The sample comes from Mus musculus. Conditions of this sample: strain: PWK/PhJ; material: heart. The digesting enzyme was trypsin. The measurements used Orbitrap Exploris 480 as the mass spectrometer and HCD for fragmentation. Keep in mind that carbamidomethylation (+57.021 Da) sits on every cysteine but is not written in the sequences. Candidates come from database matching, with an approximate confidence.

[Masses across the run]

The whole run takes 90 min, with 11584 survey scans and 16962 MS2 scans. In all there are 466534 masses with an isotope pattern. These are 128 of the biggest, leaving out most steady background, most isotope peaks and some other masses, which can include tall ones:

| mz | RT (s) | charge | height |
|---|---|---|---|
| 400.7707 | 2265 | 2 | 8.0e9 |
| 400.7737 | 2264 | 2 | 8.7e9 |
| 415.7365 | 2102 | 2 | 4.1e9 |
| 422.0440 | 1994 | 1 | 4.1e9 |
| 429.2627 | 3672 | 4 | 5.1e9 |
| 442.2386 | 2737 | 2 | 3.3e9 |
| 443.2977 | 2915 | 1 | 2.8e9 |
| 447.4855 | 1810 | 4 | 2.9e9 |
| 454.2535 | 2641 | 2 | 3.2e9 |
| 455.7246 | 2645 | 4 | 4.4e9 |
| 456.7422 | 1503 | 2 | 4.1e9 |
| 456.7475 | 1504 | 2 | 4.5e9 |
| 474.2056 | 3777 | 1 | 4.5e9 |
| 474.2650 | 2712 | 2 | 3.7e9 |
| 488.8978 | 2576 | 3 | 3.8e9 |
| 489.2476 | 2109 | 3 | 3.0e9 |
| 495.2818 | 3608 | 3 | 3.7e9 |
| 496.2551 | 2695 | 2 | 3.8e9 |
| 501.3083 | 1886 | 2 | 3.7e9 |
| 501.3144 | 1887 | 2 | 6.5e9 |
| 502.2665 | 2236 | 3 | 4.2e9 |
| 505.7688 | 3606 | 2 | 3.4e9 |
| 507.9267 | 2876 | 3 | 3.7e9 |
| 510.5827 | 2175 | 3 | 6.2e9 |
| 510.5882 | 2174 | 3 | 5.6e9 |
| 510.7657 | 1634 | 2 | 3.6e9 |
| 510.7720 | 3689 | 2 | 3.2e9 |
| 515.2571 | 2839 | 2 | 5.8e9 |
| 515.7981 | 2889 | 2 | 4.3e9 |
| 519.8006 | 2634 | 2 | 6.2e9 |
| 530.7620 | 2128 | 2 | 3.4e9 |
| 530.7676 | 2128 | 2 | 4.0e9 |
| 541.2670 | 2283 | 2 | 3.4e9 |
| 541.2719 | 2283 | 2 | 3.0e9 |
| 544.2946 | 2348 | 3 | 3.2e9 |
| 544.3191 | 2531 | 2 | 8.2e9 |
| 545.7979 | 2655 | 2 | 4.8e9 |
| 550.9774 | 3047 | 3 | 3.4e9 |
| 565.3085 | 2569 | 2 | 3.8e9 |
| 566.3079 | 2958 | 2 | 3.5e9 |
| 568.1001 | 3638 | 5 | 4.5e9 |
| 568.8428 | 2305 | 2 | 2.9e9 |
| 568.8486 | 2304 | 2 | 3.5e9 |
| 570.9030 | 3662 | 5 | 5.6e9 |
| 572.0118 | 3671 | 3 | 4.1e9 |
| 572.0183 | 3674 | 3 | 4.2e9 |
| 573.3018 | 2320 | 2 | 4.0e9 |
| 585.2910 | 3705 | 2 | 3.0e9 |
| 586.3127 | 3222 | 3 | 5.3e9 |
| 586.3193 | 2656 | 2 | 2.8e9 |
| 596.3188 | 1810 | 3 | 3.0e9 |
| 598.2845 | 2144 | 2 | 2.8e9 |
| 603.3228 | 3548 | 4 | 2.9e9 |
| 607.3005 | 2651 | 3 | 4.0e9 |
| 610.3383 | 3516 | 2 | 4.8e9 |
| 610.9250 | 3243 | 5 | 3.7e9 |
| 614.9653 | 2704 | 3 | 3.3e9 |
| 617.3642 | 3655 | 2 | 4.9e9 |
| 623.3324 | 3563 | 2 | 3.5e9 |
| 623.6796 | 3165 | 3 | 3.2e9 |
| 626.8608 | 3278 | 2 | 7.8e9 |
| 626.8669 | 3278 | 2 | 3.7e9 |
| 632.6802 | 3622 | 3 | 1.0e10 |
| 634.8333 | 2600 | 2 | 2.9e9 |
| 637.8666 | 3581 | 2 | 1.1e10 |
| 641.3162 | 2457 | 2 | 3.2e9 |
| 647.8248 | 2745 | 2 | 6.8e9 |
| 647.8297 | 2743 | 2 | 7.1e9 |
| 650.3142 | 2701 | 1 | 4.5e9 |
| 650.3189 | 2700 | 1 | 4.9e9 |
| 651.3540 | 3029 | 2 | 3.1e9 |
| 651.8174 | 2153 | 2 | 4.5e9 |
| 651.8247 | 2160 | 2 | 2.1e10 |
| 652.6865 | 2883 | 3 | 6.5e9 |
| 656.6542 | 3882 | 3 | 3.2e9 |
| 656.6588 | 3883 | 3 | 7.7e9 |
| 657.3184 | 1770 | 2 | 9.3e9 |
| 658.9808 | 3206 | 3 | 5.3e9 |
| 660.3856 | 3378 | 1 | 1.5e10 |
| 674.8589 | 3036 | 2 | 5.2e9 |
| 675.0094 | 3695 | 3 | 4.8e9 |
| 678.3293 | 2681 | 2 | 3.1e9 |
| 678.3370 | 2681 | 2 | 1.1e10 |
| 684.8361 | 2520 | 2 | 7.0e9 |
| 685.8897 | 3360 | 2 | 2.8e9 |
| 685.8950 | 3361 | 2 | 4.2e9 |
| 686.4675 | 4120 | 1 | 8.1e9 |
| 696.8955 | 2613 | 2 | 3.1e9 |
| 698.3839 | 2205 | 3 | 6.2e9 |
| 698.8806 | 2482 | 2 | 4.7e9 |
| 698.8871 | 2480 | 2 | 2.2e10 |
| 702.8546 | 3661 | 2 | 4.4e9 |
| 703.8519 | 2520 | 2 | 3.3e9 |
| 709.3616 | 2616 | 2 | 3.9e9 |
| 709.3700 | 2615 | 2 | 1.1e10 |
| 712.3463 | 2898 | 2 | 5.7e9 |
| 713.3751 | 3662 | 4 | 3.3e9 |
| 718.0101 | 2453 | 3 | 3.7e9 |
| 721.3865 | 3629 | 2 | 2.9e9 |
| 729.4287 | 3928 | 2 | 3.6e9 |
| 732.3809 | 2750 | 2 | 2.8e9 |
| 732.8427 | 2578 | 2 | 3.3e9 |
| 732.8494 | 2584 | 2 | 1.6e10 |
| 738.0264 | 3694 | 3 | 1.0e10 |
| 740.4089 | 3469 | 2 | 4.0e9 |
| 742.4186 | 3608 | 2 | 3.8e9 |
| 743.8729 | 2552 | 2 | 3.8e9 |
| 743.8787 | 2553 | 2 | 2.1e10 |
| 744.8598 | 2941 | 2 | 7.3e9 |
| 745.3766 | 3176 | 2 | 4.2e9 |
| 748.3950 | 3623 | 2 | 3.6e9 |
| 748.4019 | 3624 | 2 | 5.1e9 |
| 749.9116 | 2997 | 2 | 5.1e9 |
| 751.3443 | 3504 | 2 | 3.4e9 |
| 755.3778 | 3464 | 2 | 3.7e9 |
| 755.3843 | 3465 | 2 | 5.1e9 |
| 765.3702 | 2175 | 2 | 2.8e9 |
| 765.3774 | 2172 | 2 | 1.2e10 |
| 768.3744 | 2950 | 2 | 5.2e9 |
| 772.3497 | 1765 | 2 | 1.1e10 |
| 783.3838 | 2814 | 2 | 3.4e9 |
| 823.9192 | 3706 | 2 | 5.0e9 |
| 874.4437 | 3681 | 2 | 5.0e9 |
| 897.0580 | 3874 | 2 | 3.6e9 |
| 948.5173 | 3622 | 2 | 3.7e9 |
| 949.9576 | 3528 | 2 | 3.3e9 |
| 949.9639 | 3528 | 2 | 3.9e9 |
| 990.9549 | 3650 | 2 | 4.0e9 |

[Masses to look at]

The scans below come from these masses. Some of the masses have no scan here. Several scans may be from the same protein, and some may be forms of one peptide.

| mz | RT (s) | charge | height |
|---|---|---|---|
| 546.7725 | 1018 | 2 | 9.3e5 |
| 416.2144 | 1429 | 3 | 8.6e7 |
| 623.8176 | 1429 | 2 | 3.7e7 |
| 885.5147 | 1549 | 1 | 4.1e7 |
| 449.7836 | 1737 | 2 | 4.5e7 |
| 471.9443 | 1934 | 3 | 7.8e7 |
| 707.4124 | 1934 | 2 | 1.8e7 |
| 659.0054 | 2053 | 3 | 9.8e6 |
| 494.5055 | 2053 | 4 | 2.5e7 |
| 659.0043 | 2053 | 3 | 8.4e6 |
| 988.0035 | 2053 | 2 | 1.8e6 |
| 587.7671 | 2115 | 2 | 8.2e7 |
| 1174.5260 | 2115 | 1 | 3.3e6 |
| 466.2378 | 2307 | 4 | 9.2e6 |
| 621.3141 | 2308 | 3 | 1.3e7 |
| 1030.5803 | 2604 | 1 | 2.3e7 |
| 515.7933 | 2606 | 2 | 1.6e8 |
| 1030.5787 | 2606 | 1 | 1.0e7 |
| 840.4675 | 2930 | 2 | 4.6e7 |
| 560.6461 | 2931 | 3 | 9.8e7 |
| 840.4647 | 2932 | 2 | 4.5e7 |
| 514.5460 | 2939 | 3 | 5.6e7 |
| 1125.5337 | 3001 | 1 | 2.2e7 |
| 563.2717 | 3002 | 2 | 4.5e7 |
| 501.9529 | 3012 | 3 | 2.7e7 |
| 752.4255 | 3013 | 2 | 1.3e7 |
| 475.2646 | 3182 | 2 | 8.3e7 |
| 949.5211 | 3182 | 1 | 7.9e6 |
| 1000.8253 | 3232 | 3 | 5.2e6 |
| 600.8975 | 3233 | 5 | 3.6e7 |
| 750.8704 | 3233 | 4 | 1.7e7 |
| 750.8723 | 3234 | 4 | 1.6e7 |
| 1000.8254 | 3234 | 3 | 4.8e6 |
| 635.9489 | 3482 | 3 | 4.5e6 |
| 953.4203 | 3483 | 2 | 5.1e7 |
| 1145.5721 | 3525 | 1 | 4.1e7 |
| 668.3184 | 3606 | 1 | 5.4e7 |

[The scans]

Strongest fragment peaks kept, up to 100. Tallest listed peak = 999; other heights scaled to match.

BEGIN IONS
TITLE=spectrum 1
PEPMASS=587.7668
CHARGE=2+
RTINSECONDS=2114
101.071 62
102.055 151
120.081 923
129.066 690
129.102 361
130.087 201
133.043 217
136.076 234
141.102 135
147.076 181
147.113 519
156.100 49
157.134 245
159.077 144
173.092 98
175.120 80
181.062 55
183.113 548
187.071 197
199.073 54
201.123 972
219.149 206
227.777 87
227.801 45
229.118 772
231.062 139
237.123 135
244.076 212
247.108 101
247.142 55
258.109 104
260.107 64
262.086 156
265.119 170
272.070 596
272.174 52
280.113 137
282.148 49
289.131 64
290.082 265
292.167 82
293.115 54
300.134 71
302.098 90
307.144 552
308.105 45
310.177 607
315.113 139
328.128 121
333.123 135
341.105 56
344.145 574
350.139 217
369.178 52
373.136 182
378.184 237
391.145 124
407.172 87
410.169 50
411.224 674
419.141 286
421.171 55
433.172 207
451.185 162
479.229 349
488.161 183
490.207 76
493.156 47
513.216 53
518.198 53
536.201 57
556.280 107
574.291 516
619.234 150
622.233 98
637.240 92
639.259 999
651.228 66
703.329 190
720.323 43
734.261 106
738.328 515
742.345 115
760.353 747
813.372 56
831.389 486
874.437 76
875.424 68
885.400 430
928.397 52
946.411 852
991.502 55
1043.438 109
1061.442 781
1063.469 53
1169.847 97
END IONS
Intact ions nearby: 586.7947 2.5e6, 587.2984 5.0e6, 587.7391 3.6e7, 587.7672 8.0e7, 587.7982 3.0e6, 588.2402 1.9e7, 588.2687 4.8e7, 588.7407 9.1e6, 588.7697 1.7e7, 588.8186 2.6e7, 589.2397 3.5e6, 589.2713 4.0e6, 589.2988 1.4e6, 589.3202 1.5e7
Best match: LDDAGEYTYK
Certainty: firm
Other candidates: none in contention
From: Titin (Ttn, A2ASS6)
Peak assignments: a2+ 201.123, y8+ 946.411, y9+ 1061.442, b2+ 229.118, y6+ 760.353, y3+ 411.224, y2+ 310.177, b3+ 344.145, y1+ 147.113, y4+ 574.291, y7+ 831.389, y1-H2O+ 129.102, Imm-Y 136.076, y1-NH3+ 130.087, y5+ 703.329, int DAGE 373.136, int GEYT 451.185, Imm-E 102.055, y6-H2O+ 742.345, y9-H2O+ 1043.438, y4-H2O+ 556.280, int AGE 258.109, int DDA 302.098, y2-H2O+ 292.167, y7-H2O+ 813.372, int AGEY 421.171, y8-H2O+ 928.397
Likely co-fragmented peptide: ECFVCTACK (2+, m/z 587.74): b2+ 290.082, y2+ 307.144, y3+ 378.184, y4+ 479.229, y5+ 639.259, y6+ 738.328, y7+ 885.400

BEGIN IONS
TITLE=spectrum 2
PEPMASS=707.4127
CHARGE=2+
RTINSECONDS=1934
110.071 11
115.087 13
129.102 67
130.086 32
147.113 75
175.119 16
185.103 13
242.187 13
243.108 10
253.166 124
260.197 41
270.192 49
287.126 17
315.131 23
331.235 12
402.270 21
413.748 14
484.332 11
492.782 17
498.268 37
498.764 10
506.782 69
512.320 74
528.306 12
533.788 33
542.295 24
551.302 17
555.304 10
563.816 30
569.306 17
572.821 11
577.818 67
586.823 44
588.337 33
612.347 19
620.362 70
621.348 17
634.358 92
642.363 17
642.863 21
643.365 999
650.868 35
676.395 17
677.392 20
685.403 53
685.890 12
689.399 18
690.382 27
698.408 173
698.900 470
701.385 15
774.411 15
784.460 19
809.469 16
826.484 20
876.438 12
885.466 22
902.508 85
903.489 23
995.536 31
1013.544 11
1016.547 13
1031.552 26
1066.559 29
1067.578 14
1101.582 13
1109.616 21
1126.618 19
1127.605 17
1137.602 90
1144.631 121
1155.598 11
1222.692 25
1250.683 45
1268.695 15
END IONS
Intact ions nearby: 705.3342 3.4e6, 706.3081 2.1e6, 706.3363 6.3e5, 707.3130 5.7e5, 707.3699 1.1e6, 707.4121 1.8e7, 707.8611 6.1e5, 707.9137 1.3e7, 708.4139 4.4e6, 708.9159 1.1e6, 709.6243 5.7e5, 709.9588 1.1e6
Best match: IRIEGTRGEAALK
Certainty: firm
Other candidates: none in contention
From: Titin (Ttn, A2ASS6)
Peak assignments: precursor-NH3++ 698.900, precursor-H2O++ 698.408, b2-NH3+ 253.166, y11+ 1144.631, b12++ 634.358, b11-NH3+ 1137.602, y9+ 902.508, y1+ 147.113, b4+ 512.320, b9++ 506.782, b11++ 577.818, y1-H2O+ 129.102, b2+ 270.192, b12-NH3+ 1250.683, y2+ 260.197, b9-NH3++ 498.268, y12++ 650.868, y6+ 588.337, b10-NH3++ 533.788, y1-NH3+ 130.086, b9-NH3+ 995.536, y11-H2O++ 563.816, b10-NH3+ 1066.559, y10+ 1031.552, b10++ 542.295, y4+ 402.270, y12-NH3++ M+1 642.863, b7+ 826.484, y11-H2O+ 1126.618, b11-NH3++ 569.306, y12-NH3++ 642.363, y11-NH3+ 1127.605, b7-NH3+ 809.469, b7++ 413.748, y2-H2O+ 242.187, y3+ 331.235, y11++ 572.821, y10-H2O+ 1013.544

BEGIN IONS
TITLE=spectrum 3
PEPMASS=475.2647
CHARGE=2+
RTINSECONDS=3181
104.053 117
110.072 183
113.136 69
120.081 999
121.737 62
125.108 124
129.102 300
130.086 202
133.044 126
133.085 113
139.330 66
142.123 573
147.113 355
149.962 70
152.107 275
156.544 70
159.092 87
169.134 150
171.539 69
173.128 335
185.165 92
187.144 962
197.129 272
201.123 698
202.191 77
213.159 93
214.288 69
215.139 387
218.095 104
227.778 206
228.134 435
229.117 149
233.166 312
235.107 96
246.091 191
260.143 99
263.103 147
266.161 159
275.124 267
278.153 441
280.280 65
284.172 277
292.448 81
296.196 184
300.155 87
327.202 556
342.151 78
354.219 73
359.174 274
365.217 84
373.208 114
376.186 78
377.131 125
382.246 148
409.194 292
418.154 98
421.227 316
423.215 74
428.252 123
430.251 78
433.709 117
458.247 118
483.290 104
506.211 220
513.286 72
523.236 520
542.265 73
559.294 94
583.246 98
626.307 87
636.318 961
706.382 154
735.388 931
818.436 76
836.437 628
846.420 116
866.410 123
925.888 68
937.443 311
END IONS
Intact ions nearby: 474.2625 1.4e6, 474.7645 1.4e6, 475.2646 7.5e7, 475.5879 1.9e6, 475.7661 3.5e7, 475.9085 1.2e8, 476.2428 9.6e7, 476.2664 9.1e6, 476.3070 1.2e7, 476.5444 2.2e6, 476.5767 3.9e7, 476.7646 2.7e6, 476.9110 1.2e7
Best match: LTVLNMMK
Certainty: firm
Other candidates: none in contention
From: Titin (Ttn, A2ASS6)
Peak assignments: a2+ 187.144, y5+ 636.318, y6+ 735.388, y7+ 836.437, int VLN 327.202, y4+ 523.236, y2+ 278.153, b2+ 215.139, y1+ 147.113, y1-H2O+ 129.102, y3+ 409.194, int LNM 359.174, b2-H2O+ 197.129, y4-NH3+ 506.211, y1-NH3+ 130.086, b3-H2O+ 296.196, int NMM 377.131, int TVLN 428.252, Imm-M 104.053, y2-H2O+ 260.143

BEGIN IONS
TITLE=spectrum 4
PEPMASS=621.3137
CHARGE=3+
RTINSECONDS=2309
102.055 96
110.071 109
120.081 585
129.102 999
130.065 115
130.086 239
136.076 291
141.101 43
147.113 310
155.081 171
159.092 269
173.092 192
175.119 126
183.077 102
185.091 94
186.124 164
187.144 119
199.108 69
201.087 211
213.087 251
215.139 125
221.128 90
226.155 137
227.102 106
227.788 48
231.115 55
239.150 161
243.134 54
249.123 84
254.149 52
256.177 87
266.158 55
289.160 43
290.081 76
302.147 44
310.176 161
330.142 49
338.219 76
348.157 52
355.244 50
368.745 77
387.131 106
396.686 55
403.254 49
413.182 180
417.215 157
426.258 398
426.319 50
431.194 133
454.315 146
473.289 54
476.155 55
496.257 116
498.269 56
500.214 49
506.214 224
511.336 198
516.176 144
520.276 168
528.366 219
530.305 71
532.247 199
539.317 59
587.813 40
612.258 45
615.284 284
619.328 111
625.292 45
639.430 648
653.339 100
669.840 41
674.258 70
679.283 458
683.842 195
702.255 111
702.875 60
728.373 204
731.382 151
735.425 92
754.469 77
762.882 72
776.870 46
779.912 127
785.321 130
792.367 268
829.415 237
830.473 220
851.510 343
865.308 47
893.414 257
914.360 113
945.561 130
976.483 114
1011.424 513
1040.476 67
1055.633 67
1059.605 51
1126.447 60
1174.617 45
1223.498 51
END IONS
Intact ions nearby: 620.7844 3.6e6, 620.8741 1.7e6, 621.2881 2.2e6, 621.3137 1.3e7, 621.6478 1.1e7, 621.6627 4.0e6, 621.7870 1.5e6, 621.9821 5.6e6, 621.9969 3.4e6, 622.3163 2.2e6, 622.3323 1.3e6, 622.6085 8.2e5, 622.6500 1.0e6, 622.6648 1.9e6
Best match: VRVVGKPDPECEWYK
Certainty: firm
Other candidates: none in contention
From: Titin (Ttn, A2ASS6)
Peak assignments: y1-H2O+ 129.102, b6+ 639.430, b2-NH3++ 120.081, y7+ 1011.424, b8++ 426.258, b8+ 851.510, y1+ 147.113, Imm-Y 136.076, Imm-W 159.092, y1-NH3+ 130.086, y7++ 506.214, b5+ 511.336, b12++ 683.842, b2-NH3+ 239.150, y2+ 310.176, b4+ 454.315, int PECE 516.176, y5+ 785.321, y3+ 496.257, y6+ 914.360, b11++ 619.328, int PECEW 702.255, int PEC 387.131, Imm-E 102.055, b2+ 256.177, b7++ 368.745, b3-NH3+ 338.219, b10-H2O++ 530.305, y8+ 1126.447, b10++ 539.317, y9+ 1223.498, b10-H2O+ 1059.605, a4+ 426.319, b3+ 355.244, b13++ 776.870, y9++ 612.258, y4+ 625.292
Likely co-fragmented peptide: EAFTIM[Oxidation]DQNR (2+, m/z 620.79): y1+ 175.119, b2+ 201.087, y2+ 289.160, b3+ 348.157, y4+ 532.247, y5+ 679.283, y6+ 792.367, y7+ 893.414, y8+ 1040.476

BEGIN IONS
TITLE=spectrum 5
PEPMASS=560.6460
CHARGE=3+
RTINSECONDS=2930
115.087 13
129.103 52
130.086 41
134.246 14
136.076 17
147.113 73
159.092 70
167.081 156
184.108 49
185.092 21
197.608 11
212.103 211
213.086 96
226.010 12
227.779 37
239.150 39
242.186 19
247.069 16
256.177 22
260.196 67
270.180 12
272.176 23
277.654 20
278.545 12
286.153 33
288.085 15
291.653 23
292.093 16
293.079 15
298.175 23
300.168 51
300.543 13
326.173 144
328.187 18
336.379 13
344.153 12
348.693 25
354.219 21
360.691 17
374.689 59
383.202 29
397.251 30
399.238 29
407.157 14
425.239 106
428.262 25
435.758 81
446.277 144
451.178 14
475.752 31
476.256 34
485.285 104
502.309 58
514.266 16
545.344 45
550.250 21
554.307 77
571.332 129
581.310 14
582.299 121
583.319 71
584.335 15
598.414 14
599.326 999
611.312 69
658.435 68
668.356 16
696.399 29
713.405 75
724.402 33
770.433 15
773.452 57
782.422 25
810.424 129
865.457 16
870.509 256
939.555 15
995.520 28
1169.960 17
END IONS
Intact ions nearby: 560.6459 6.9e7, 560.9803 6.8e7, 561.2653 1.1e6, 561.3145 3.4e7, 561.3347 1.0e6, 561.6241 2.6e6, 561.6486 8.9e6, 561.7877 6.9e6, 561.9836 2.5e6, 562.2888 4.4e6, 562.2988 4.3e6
Best match: VRATGNPNPDIVWLK
Certainty: firm
Other candidates: none in contention
From: Titin (Ttn, A2ASS6)
Peak assignments: b6+ 599.326, y7+ 870.509, int NP 212.103, int PDI 326.173, y3+ 446.277, b8+ 810.424, a6+ 571.332, b6-NH3+ 582.299, int PDIV 425.239, b5+ 485.285, int PD 213.086, y7++ 435.758, y1+ 147.113, Imm-W 159.092, y5+ 658.435, y2+ 260.196, y6+ 773.452, y1-H2O+ 129.103, b6++ 300.168, int NP-CO 184.108, y4+ 545.344, y1-NH3+ 130.086, b2-NH3+ 239.150, int PDIVWL 724.402, int VW 286.153, int IVW 399.238, b7++ 348.693, b4+ 428.262, y14-NH3++ 782.422, b6-NH3++ 291.653, b2+ 256.177, int PD-CO 185.092, y2-H2O+ 242.186, int DIV 328.187, int DIVW 514.266, y12-H2O++ 668.356, b6-H2O+ 581.310, int ATGN 344.153

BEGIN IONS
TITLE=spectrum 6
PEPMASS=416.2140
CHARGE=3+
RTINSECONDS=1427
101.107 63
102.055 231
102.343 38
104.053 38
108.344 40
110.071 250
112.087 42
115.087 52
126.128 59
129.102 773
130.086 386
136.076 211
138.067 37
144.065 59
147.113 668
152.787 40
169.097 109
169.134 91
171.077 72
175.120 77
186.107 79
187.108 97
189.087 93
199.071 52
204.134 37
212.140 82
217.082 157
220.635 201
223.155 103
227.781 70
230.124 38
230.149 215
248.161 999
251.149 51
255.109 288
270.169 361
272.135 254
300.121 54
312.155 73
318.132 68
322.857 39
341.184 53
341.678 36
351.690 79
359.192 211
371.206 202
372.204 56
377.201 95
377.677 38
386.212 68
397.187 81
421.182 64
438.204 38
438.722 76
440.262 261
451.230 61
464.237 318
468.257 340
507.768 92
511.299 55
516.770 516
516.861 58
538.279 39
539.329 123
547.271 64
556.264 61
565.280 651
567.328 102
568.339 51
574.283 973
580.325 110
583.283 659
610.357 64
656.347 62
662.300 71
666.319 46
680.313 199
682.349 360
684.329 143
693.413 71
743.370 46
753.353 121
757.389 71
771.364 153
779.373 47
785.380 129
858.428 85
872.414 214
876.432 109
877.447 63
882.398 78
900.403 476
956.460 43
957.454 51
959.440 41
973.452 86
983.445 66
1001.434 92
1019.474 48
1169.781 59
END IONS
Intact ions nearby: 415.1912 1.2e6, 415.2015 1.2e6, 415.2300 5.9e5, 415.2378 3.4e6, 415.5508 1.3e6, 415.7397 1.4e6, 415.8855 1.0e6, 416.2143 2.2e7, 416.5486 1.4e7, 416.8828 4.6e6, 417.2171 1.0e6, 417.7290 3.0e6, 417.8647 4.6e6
Best match: VDRPVDTSETK
Certainty: firm
Other candidates: none in contention
From: Titin (Ttn, A2ASS6)
Peak assignments: y2+ 248.161, y10++ 574.283, y1-H2O+ 129.102, y1+ 147.113, y5+ 565.280, y9++ 516.770, y1-NH3+ 130.086, b6+ 682.349, b4+ 468.257, y4+ 464.237, a4+ 440.262, int DR 272.135, Imm-E 102.055, y2-H2O+ 230.149, y3-H2O+ 359.192, b3+ 371.206, y6+ 680.313, int DT 217.082, a5+ 539.329, y8+ 876.432, b5+ 567.328, a2+ 187.108, y3+ 377.201, int TS 189.087, y9-H2O++ 507.768, y8-H2O+ 858.428, b3++ 186.107, y8++ 438.722, int PVD 312.155, int TS-H2O 171.077, y6-H2O+ 662.300, int TSE 318.132, y5-H2O+ 547.271, Imm-K 101.107, b4-NH3+ 451.230, int TSE-H2O 300.121, int DT-H2O 199.071, y7+ 779.373, Imm-R-NH3 112.087, b6++ 341.678

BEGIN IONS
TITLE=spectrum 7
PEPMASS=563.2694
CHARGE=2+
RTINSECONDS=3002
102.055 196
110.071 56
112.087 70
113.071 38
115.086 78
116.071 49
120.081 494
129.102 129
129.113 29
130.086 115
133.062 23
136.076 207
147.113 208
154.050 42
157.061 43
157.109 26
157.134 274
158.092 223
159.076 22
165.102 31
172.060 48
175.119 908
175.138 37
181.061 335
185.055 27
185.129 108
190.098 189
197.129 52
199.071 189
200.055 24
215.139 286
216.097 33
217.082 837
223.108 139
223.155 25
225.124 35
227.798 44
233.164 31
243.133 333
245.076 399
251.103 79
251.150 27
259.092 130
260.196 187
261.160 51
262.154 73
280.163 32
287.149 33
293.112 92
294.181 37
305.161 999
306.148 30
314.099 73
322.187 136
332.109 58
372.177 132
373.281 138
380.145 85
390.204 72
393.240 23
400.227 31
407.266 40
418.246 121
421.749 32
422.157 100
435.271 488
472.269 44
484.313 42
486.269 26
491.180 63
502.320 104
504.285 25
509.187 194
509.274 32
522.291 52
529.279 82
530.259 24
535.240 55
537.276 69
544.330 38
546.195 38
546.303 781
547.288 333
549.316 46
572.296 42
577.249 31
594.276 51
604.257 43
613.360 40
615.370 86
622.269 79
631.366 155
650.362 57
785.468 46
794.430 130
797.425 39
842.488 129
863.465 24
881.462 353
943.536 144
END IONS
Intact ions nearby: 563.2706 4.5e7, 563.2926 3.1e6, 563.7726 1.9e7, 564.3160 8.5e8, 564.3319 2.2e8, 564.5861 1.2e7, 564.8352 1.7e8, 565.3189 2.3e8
Best match: DESYEELLK
Certainty: firm
Other candidates: none in contention
From: Titin (Ttn, A2ASS6)
Peak assignments: a2+ 217.082, b2+ 245.076, y7+ 881.462, y1+ 147.113, Imm-Y 136.076, Imm-E 102.055, int ESYE 509.187, y2+ 260.196, y5+ 631.366, y3+ 373.281, int EEL 372.177, y6+ 794.430, y1-H2O+ 129.102, y1-NH3+ 130.086, y4+ 502.320, int YEE 422.157, int ESY 380.145, b3-H2O+ 314.099, b3+ 332.109, int YEEL 535.240, y4-H2O+ 484.313, y5-H2O+ 613.360

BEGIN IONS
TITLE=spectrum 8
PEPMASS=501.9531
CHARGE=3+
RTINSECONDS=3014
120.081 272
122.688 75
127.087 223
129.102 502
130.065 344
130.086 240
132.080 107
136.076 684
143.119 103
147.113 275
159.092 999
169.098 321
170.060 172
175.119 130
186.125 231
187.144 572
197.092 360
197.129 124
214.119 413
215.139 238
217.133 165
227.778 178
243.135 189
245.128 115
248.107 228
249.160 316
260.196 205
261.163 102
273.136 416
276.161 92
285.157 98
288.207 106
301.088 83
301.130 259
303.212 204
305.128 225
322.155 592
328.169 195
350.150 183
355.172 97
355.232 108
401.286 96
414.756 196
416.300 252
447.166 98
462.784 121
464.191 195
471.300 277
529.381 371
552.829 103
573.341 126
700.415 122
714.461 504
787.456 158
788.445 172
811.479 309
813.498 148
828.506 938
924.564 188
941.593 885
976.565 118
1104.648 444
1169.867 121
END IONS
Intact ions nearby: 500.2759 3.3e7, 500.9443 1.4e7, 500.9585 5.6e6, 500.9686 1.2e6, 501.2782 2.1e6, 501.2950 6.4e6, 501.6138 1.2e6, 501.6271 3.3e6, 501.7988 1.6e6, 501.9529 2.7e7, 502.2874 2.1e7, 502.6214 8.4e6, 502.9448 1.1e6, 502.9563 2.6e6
Best match: VNWYLNGQLIRK
Certainty: firm
Other candidates: none in contention
From: Titin (Ttn, A2ASS6)
Peak assignments: Imm-W 159.092, y7+ 828.506, y8+ 941.593, Imm-Y 136.076, int WY-CO 322.155, y6+ 714.461, y1-H2O+ 129.102, y9+ 1104.648, int NW-CO 273.136, b2+ 214.119, y4+ 529.381, b2-NH3+ 197.092, y7-NH3+ 811.479, y8++ 471.300, y1+ 147.113, int NW 301.130, y3+ 416.300, y1-NH3+ 130.086, a2+ 186.125, y2+ 303.212, y7++ 414.756, int NWY 464.191, y8-NH3+ 924.564, int WY 350.150, y8-NH3++ 462.784, int QLI 355.232, y9++ 552.829, int LNG 285.157

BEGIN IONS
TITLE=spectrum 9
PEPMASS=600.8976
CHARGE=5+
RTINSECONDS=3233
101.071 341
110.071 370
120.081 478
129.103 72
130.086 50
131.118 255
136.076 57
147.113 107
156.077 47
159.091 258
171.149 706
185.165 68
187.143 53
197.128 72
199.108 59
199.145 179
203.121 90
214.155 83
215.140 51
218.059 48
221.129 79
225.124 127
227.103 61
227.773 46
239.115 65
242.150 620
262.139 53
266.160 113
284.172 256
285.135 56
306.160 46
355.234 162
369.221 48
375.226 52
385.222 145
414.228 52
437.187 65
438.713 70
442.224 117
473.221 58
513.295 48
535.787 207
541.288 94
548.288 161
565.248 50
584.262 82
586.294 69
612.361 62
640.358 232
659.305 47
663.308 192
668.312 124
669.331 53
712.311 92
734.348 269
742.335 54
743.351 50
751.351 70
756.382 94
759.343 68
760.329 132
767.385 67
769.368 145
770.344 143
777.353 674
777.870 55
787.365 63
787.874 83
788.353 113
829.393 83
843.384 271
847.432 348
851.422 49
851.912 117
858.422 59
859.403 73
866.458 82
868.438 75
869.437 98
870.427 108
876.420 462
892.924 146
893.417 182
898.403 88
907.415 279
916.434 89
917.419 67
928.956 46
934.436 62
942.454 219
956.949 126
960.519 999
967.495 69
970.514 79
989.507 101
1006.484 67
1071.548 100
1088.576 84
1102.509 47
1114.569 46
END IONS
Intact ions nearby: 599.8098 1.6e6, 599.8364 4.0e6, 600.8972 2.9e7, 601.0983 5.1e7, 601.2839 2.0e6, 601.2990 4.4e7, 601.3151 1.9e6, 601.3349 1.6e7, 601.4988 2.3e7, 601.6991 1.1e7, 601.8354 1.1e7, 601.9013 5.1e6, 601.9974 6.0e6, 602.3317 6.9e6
Best match: VVGRPMPETFWFHNGQQIVNDYTHK
Certainty: firm
Other candidates: none in contention
From: Titin (Ttn, A2ASS6)
Peak assignments: a2+ 171.149, y6+ 777.353, Imm-F 120.081, y7+ 876.420, Imm-H 110.071, Imm-Q 101.071, Imm-W 159.091, y2+ 284.172, b6+ 640.358, b16++ 942.454, y5+ 663.308, b2+ 199.145, y4+ 548.288, y3+ 385.222, y6-NH3+ 760.329, int GRPM 442.224, y2-H2O+ 266.160, y1+ 147.113, y8+ 989.507, b8+ 866.458, y7-NH3+ 859.403, y1-H2O+ 129.103, y7++ 438.713, b9+ 967.495, y6-H2O+ 759.343, b17++ 1006.484, int HNGQ 437.187, a6+ 612.361, y7-H2O+ 858.422, Imm-Y 136.076, y1-NH3+ 130.086, b10+ 1114.569
Likely co-fragmented peptide: IQLINNMLDK (2+, m/z 601.33): b2+ 242.150, y2+ 262.139, b3+ 355.234, y3+ 375.226, y6+ 734.348, y7+ 847.432, y8+ 960.519, y9+ 1088.576

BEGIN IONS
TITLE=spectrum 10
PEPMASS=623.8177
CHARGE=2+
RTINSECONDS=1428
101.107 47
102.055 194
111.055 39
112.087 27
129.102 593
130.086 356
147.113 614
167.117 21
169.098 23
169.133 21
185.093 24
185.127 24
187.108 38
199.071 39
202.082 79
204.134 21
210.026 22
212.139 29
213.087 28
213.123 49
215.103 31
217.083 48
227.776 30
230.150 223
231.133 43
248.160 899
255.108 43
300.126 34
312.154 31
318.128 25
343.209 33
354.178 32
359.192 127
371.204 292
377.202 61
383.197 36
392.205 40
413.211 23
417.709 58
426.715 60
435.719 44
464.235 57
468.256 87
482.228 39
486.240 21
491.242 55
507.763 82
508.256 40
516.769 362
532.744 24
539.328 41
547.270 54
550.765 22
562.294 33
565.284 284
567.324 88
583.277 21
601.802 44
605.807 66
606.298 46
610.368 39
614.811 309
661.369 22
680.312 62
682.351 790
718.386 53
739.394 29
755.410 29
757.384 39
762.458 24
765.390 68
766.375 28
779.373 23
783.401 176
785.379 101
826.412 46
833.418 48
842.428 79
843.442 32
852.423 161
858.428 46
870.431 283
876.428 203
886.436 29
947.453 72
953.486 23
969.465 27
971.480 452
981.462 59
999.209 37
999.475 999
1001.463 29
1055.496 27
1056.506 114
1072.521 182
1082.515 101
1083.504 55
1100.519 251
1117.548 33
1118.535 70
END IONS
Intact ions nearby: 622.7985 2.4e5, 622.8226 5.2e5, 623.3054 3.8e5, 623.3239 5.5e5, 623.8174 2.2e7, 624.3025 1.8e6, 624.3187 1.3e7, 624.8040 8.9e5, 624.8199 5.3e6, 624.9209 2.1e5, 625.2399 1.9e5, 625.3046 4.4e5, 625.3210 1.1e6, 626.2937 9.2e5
The same neutral mass as scan 6, at another charge and at about the same time. Recurring here: scan 6's y2+, y3+, y4+, y5+, y6+, y7+, y8+ and y9++.
Best match: VDRPVDTSETK
Certainty: firm
Other candidates: none in contention
From: Titin (Ttn, A2ASS6)
Peak assignments: b9+ 999.475, y2+ 248.160, b6+ 682.351, y1+ 147.113, y1-H2O+ 129.102, a9+ 971.480, y9++ 516.769, y1-NH3+ 130.086, precursor-H2O++ 614.811, b3+ 371.204, y5+ 565.284, b8+ 870.431, b10+ 1100.519, y2-H2O+ 230.150, y8+ 876.428, Imm-E 102.055, a10+ 1072.521, b7+ 783.401, b8-H2O+ 852.423, y3-H2O+ 359.192, b10-H2O+ 1082.515, b5+ 567.324, b4+ 468.256, y9-H2O++ 507.763, b7-H2O+ 765.390, y6+ 680.312, y3+ 377.202, b8-H2O++ 426.715, b9-H2O+ 981.462, y4+ 464.235, b10-NH3+ 1083.504, y5-H2O+ 547.270, int DT 217.083, Imm-K 101.107, y8-H2O+ 858.428, b8++ 435.719, y2-NH3+ 231.133, a5+ 539.328, y9-NH3++ 508.256, b7++ 392.205, int DT-H2O 199.071, a2+ 187.108, b7-H2O++ 383.197, a3+ 343.209, b3-NH3+ 354.178, int PVD 312.154, b2+ 215.103, b7-NH3+ 766.375, Imm-R-NH3 112.087, int TSE 318.128, y7+ 779.373, b10++ 550.765

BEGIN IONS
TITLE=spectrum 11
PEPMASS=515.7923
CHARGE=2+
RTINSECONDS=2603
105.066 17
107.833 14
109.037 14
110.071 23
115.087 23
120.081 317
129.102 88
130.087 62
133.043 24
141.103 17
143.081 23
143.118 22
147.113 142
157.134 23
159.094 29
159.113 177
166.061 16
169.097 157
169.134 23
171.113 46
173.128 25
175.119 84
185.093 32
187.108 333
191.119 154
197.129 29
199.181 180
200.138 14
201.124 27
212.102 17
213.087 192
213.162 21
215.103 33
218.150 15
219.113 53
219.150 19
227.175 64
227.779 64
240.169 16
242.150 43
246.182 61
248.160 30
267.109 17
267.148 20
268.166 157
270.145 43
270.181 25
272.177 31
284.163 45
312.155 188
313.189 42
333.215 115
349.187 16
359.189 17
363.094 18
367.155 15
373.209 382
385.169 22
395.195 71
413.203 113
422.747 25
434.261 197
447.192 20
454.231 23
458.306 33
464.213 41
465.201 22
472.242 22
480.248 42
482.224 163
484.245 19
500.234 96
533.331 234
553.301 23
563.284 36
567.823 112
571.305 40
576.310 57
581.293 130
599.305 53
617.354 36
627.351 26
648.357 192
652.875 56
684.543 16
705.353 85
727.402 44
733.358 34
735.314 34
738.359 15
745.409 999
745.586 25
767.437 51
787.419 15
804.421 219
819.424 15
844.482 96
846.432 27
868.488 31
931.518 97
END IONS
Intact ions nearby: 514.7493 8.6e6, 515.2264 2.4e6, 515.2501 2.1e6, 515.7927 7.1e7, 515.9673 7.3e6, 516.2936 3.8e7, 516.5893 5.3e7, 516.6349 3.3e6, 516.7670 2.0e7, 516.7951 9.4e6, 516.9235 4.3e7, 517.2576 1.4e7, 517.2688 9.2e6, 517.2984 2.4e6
Best match: VSVPDVTSVK
Certainty: firm
Other candidates: none in contention
From: Titin (Ttn, A2ASS6)
Peak assignments: y7+ 745.409, y7++ 373.209, b2+ 187.108, y5+ 533.331, y4+ 434.261, y6+ 648.357, int PD 213.087, int VPD 312.155, a2+ 159.113, b2-H2O+ 169.097, b3-H2O+ 268.166, y1+ 147.113, y3+ 333.215, int PDVT 413.203, y9+ 931.518, y8+ 844.482, int PDVTS 500.234, y1-H2O+ 129.102, y1-NH3+ 130.087, y2+ 246.182, int PDVTSV 599.305, int SVP 284.163, y7-H2O+ 727.402, b5-H2O+ 480.248, int DV 215.103, int PD-CO 185.093, int VP 197.129, int VT 201.124, y8++ 422.747, int VT-CO 173.128, int VP-CO 169.134

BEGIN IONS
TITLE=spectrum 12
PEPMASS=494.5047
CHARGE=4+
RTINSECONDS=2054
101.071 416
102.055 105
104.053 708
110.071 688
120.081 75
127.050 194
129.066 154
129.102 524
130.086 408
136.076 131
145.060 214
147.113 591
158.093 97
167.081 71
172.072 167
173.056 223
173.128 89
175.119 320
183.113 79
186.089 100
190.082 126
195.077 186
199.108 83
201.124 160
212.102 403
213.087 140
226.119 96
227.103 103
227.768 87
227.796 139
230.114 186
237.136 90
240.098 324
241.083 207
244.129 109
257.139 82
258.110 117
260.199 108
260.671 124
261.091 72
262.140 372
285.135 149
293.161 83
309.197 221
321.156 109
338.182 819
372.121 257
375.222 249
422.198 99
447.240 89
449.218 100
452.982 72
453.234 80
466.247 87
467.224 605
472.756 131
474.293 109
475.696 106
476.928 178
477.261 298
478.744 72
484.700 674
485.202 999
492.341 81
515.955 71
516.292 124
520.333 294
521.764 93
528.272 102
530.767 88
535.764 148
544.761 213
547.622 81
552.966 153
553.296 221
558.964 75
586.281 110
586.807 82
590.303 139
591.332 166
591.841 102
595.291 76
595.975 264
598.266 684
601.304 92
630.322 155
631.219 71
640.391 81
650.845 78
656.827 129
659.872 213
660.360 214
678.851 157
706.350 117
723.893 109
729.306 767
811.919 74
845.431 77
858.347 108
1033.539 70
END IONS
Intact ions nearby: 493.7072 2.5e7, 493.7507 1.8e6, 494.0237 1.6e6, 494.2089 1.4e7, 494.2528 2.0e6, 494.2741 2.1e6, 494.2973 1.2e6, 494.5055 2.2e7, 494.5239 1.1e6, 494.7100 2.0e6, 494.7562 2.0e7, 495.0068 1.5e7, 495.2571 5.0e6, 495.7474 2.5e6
Best match: DGQEVQHSDRVHIVIDK
Certainty: firm
Other candidates: none in contention
From: Titin (Ttn, A2ASS6)
Peak assignments: Imm-H 110.071, y1+ 147.113, y1-H2O+ 129.102, Imm-Q 101.071, y1-NH3+ 130.086, y2+ 262.140, y3+ 375.222, b2+ 173.056, a2+ 145.060, y11++ 659.872, y10++ 591.332, y13+++ M+1 516.292, y2-H2O+ 244.129, y12++ 723.893, y4+ 474.293, Imm-E 102.055, y14+++ 558.964, y13+++ 515.955
Likely co-fragmented peptide: QEMMEYR (2+, m/z 493.71): y1+ 175.119, b2+ 258.110, y2+ 338.182, y3+ 467.224, y4+ 598.266, y5+ 729.306, y6+ 858.347

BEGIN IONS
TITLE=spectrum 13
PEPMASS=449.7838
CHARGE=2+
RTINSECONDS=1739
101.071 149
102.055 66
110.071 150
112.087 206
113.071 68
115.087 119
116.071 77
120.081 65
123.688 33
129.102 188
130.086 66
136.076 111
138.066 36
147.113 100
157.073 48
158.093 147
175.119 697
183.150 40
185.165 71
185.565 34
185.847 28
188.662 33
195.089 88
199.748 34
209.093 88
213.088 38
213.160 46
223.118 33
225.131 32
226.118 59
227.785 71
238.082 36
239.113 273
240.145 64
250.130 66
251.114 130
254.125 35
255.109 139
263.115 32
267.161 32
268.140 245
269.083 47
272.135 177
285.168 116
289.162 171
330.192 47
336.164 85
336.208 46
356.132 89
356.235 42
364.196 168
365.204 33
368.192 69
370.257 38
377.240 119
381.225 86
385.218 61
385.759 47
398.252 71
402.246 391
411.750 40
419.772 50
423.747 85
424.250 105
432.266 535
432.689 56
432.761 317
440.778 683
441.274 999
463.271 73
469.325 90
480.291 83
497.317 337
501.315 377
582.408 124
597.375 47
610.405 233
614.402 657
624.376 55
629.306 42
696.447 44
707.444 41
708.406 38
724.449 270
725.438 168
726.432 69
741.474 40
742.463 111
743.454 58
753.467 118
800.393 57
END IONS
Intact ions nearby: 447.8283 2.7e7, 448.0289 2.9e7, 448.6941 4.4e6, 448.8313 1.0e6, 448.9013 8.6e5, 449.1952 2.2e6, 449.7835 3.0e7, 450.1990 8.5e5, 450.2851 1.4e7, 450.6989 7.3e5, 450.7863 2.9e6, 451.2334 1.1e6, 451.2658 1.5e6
Best match: QRLVINR
Certainty: firm
Other candidates: none in contention
From: Titin (Ttn, A2ASS6)
Peak assignments: precursor-NH3++ 441.274, y1+ 175.119, precursor-H2O++ 440.778, y5+ 614.402, y3+ 402.246, y4+ 501.315, b4+ 497.317, b6+ 724.449, b2-NH3+ 268.140, b5+ 610.405, Imm-R-NH3 112.087, y2-NH3+ 272.135, y2+ 289.162, a1+ 101.071, y1-NH3+ 158.093, a5+ 582.408, y6-NH3++ 377.240, y6-NH3+ 753.467, b2+ 285.168, a4+ 469.325, b3-NH3+ 381.225, b4-NH3+ 480.291, b3+ 398.252, int LV-CO 185.165, y3-NH3+ 385.218, y5-NH3+ 597.375, y6++ 385.759, int LV 213.160, a3+ 370.257, b2-H2O+ 267.161

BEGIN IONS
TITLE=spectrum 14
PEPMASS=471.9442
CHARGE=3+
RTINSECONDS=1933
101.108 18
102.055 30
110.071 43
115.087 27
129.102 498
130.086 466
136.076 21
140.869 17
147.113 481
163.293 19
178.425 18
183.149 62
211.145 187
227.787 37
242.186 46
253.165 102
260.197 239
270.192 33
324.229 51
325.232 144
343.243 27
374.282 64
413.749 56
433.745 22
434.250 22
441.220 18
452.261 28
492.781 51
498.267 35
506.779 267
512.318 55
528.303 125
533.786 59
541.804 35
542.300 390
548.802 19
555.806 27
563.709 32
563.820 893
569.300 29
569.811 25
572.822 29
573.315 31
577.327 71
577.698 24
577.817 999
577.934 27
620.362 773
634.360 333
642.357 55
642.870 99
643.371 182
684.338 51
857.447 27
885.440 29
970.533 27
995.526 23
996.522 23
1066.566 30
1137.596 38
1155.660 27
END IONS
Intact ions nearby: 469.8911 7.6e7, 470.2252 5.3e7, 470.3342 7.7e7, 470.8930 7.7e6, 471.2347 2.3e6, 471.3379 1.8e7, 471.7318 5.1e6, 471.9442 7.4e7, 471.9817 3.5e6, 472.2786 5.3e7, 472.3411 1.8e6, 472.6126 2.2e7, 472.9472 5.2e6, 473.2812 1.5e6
The same neutral mass as scan 2, at another charge and at about the same time. The peaks in common include scan 2's b7++, b9++, b10++, b11++, b12++, y1+, y2+ and y11++.
Best match: IRIEGTRGEAALK
Certainty: firm
Other candidates: none in contention
From: Titin (Ttn, A2ASS6)
Peak assignments: b11++ 577.817, y11-H2O++ 563.820, y1-H2O+ 129.102, y1+ 147.113, y1-NH3+ 130.086, b10++ 542.300, b12++ 634.360, b9++ 506.779, y2+ 260.197, b2-NH3+ 253.165, b10-NH3++ 533.786, b7++ 413.749, y12-NH3++ 642.357, b4+ 512.318, y2-H2O+ 242.186, b11-NH3+ 1137.596, b9-NH3++ 498.267, b2+ 270.192, b10-NH3+ 1066.566, Imm-E 102.055, b11-NH3++ 569.300, y11++ 572.822, b9-NH3+ M+1 996.522, b9-NH3+ 995.526, y12+++ 434.250, b8-NH3++ 433.745, Imm-K 101.108

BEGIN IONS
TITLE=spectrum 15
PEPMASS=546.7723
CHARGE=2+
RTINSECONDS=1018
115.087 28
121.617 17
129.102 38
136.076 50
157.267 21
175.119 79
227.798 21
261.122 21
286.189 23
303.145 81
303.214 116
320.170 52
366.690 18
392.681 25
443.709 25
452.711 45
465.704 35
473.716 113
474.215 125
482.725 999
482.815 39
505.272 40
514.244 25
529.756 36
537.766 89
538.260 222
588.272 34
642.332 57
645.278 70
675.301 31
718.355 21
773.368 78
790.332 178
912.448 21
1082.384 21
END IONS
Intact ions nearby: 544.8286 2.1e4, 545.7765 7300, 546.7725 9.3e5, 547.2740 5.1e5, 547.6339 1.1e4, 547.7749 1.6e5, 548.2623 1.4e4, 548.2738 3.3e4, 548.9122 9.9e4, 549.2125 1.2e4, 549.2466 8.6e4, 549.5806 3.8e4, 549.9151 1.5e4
Best match: YRMHSDRK
Certainty: firm
Other candidates: none in contention
From: Titin (Ttn, A2ASS6)
Peak assignments: precursor-NH3++ 538.260, b6+ 790.332, b7++ M+1 474.215, y2+ 303.214, b7++ 473.716, precursor-H2O++ 537.766, b2-NH3+ 303.145, y6+ 773.368, y5+ 642.332, b2+ 320.170, Imm-Y 136.076, y4+ 505.272, y1-H2O+ 129.102, b4+ 588.272, b5+ 675.301, y2-NH3+ 286.189, y7-NH3+ 912.448

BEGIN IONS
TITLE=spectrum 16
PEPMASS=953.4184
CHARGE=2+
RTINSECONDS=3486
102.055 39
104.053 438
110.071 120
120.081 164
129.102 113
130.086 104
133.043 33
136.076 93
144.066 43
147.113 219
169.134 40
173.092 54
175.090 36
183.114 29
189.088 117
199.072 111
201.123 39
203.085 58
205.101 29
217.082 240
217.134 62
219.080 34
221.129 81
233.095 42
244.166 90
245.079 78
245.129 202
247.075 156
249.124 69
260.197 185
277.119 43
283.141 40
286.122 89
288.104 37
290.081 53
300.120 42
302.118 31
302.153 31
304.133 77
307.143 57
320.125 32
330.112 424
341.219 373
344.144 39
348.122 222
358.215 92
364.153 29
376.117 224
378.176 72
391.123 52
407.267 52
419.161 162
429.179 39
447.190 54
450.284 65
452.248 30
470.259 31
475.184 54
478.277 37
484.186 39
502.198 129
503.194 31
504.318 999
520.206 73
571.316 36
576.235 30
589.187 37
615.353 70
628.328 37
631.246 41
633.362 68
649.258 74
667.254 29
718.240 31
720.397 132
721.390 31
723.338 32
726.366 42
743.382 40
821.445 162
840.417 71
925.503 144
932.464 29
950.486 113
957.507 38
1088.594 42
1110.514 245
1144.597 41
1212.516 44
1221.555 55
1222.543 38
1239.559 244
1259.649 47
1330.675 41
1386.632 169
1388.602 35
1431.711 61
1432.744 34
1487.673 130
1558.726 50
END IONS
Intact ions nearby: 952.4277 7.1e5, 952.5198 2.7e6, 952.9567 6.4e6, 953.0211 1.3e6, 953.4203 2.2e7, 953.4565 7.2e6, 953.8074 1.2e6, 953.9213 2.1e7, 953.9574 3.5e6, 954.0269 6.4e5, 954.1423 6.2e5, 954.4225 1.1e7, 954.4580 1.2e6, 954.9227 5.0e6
Best match: DTMATFECETSEPFIK
Certainty: firm
Other candidates: none in contention
From: Titin (Ttn, A2ASS6)
Peak assignments: y4+ 504.318, Imm-M 104.053, b3-H2O+ 330.112, y9+ 1110.514, y10+ 1239.559, b2+ 217.082, b3+ 348.122, y1+ 147.113, int PF 245.129, y2+ 260.197, y11+ 1386.632, Imm-F 120.081, y7+ 821.445, b4+ 419.161, y6+ 720.397, y12+ 1487.673, b5-H2O+ 502.198, a2+ 189.088, y1-H2O+ 129.102, y8+ 950.486, b2-H2O+ 199.072, y1-NH3+ 130.086, int PFI 358.215, int TMA-H2O 286.122, int TF-CO 221.129, int TMA 304.133, b6-H2O+ 649.258, b5+ 520.206, y5-H2O+ 615.353, int TF 249.124, y5+ 633.362, int PF-CO 217.134, int MA 203.085, y10-H2O+ 1221.555, int AT 173.092, int EC 290.081, y3+ 407.267, y13+ 1558.726, int FE 277.119, int TM 233.095, Imm-E 102.055, y10-NH3+ 1222.543, int MA-CO 175.090, Imm-C(cam) 133.043, a3+ 320.125, int TM-CO 205.101, y8-H2O+ 932.464

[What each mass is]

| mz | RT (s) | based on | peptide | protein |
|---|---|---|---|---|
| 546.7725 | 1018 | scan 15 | YRMHSDRK | Ttn |
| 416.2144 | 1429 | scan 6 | VDRPVDTSETK | Ttn |
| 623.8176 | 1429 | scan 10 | VDRPVDTSETK | Ttn |
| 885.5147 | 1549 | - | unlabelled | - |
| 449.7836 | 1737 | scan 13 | QRLVINR | Ttn |
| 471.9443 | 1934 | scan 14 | IRIEGTRGEAALK | Ttn |
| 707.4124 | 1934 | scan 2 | IRIEGTRGEAALK | Ttn |
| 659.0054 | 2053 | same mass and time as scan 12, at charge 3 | DGQEVQHSDRVHIVIDK | Ttn |
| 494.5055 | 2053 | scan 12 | DGQEVQHSDRVHIVIDK | Ttn |
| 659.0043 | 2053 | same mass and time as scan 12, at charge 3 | DGQEVQHSDRVHIVIDK | Ttn |
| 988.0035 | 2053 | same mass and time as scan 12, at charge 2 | DGQEVQHSDRVHIVIDK | Ttn |
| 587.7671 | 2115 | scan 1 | LDDAGEYTYK | Ttn |
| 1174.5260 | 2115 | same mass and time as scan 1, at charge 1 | LDDAGEYTYK | Ttn |
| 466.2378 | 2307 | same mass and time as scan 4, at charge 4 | VRVVGKPDPECEWYK | Ttn |
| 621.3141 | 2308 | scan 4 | VRVVGKPDPECEWYK | Ttn |
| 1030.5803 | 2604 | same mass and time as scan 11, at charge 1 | VSVPDVTSVK | Ttn |
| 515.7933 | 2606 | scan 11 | VSVPDVTSVK | Ttn |
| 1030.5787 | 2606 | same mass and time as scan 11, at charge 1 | VSVPDVTSVK | Ttn |
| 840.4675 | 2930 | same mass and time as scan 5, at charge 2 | VRATGNPNPDIVWLK | Ttn |
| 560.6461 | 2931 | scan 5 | VRATGNPNPDIVWLK | Ttn |
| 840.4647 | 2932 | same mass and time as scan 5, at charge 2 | VRATGNPNPDIVWLK | Ttn |
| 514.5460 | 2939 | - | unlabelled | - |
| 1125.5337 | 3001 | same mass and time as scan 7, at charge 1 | DESYEELLK | Ttn |
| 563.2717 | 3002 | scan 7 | DESYEELLK | Ttn |
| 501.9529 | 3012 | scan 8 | VNWYLNGQLIRK | Ttn |
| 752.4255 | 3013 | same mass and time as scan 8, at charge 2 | VNWYLNGQLIRK | Ttn |
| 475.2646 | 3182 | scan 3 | LTVLNMMK | Ttn |
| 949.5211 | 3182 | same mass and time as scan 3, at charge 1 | LTVLNMMK | Ttn |
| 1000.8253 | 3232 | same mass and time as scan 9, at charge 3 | VVGRPMPETFWFHNGQQIVNDYTHK | Ttn |
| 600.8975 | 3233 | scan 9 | VVGRPMPETFWFHNGQQIVNDYTHK | Ttn |
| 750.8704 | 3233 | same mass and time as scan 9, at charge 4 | VVGRPMPETFWFHNGQQIVNDYTHK | Ttn |
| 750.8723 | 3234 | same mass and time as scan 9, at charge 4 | VVGRPMPETFWFHNGQQIVNDYTHK | Ttn |
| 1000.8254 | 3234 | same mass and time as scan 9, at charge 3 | VVGRPMPETFWFHNGQQIVNDYTHK | Ttn |
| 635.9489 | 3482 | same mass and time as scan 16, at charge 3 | DTMATFECETSEPFIK | Ttn |
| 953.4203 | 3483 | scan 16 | DTMATFECETSEPFIK | Ttn |
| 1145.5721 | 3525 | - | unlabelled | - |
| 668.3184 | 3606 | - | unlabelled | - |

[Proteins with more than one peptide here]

- Scans 1, 2, 3, 4, 5, 6, 7, 8, 9, 10, 11, 12, 13, 14, 15 and 16: 14 peptides of Titin (Ttn, A2ASS6). These scans cover residues 1486-1510, 1583-1597, 1610-1622, 1878-1889, 1970-1980, 2030-2038, 2105-2119, 2195-2210, 2226-2233, 2397-2413, 2474-2483, 2506-2512, 2595-2602 and 2689-2698 of its 35213 residues.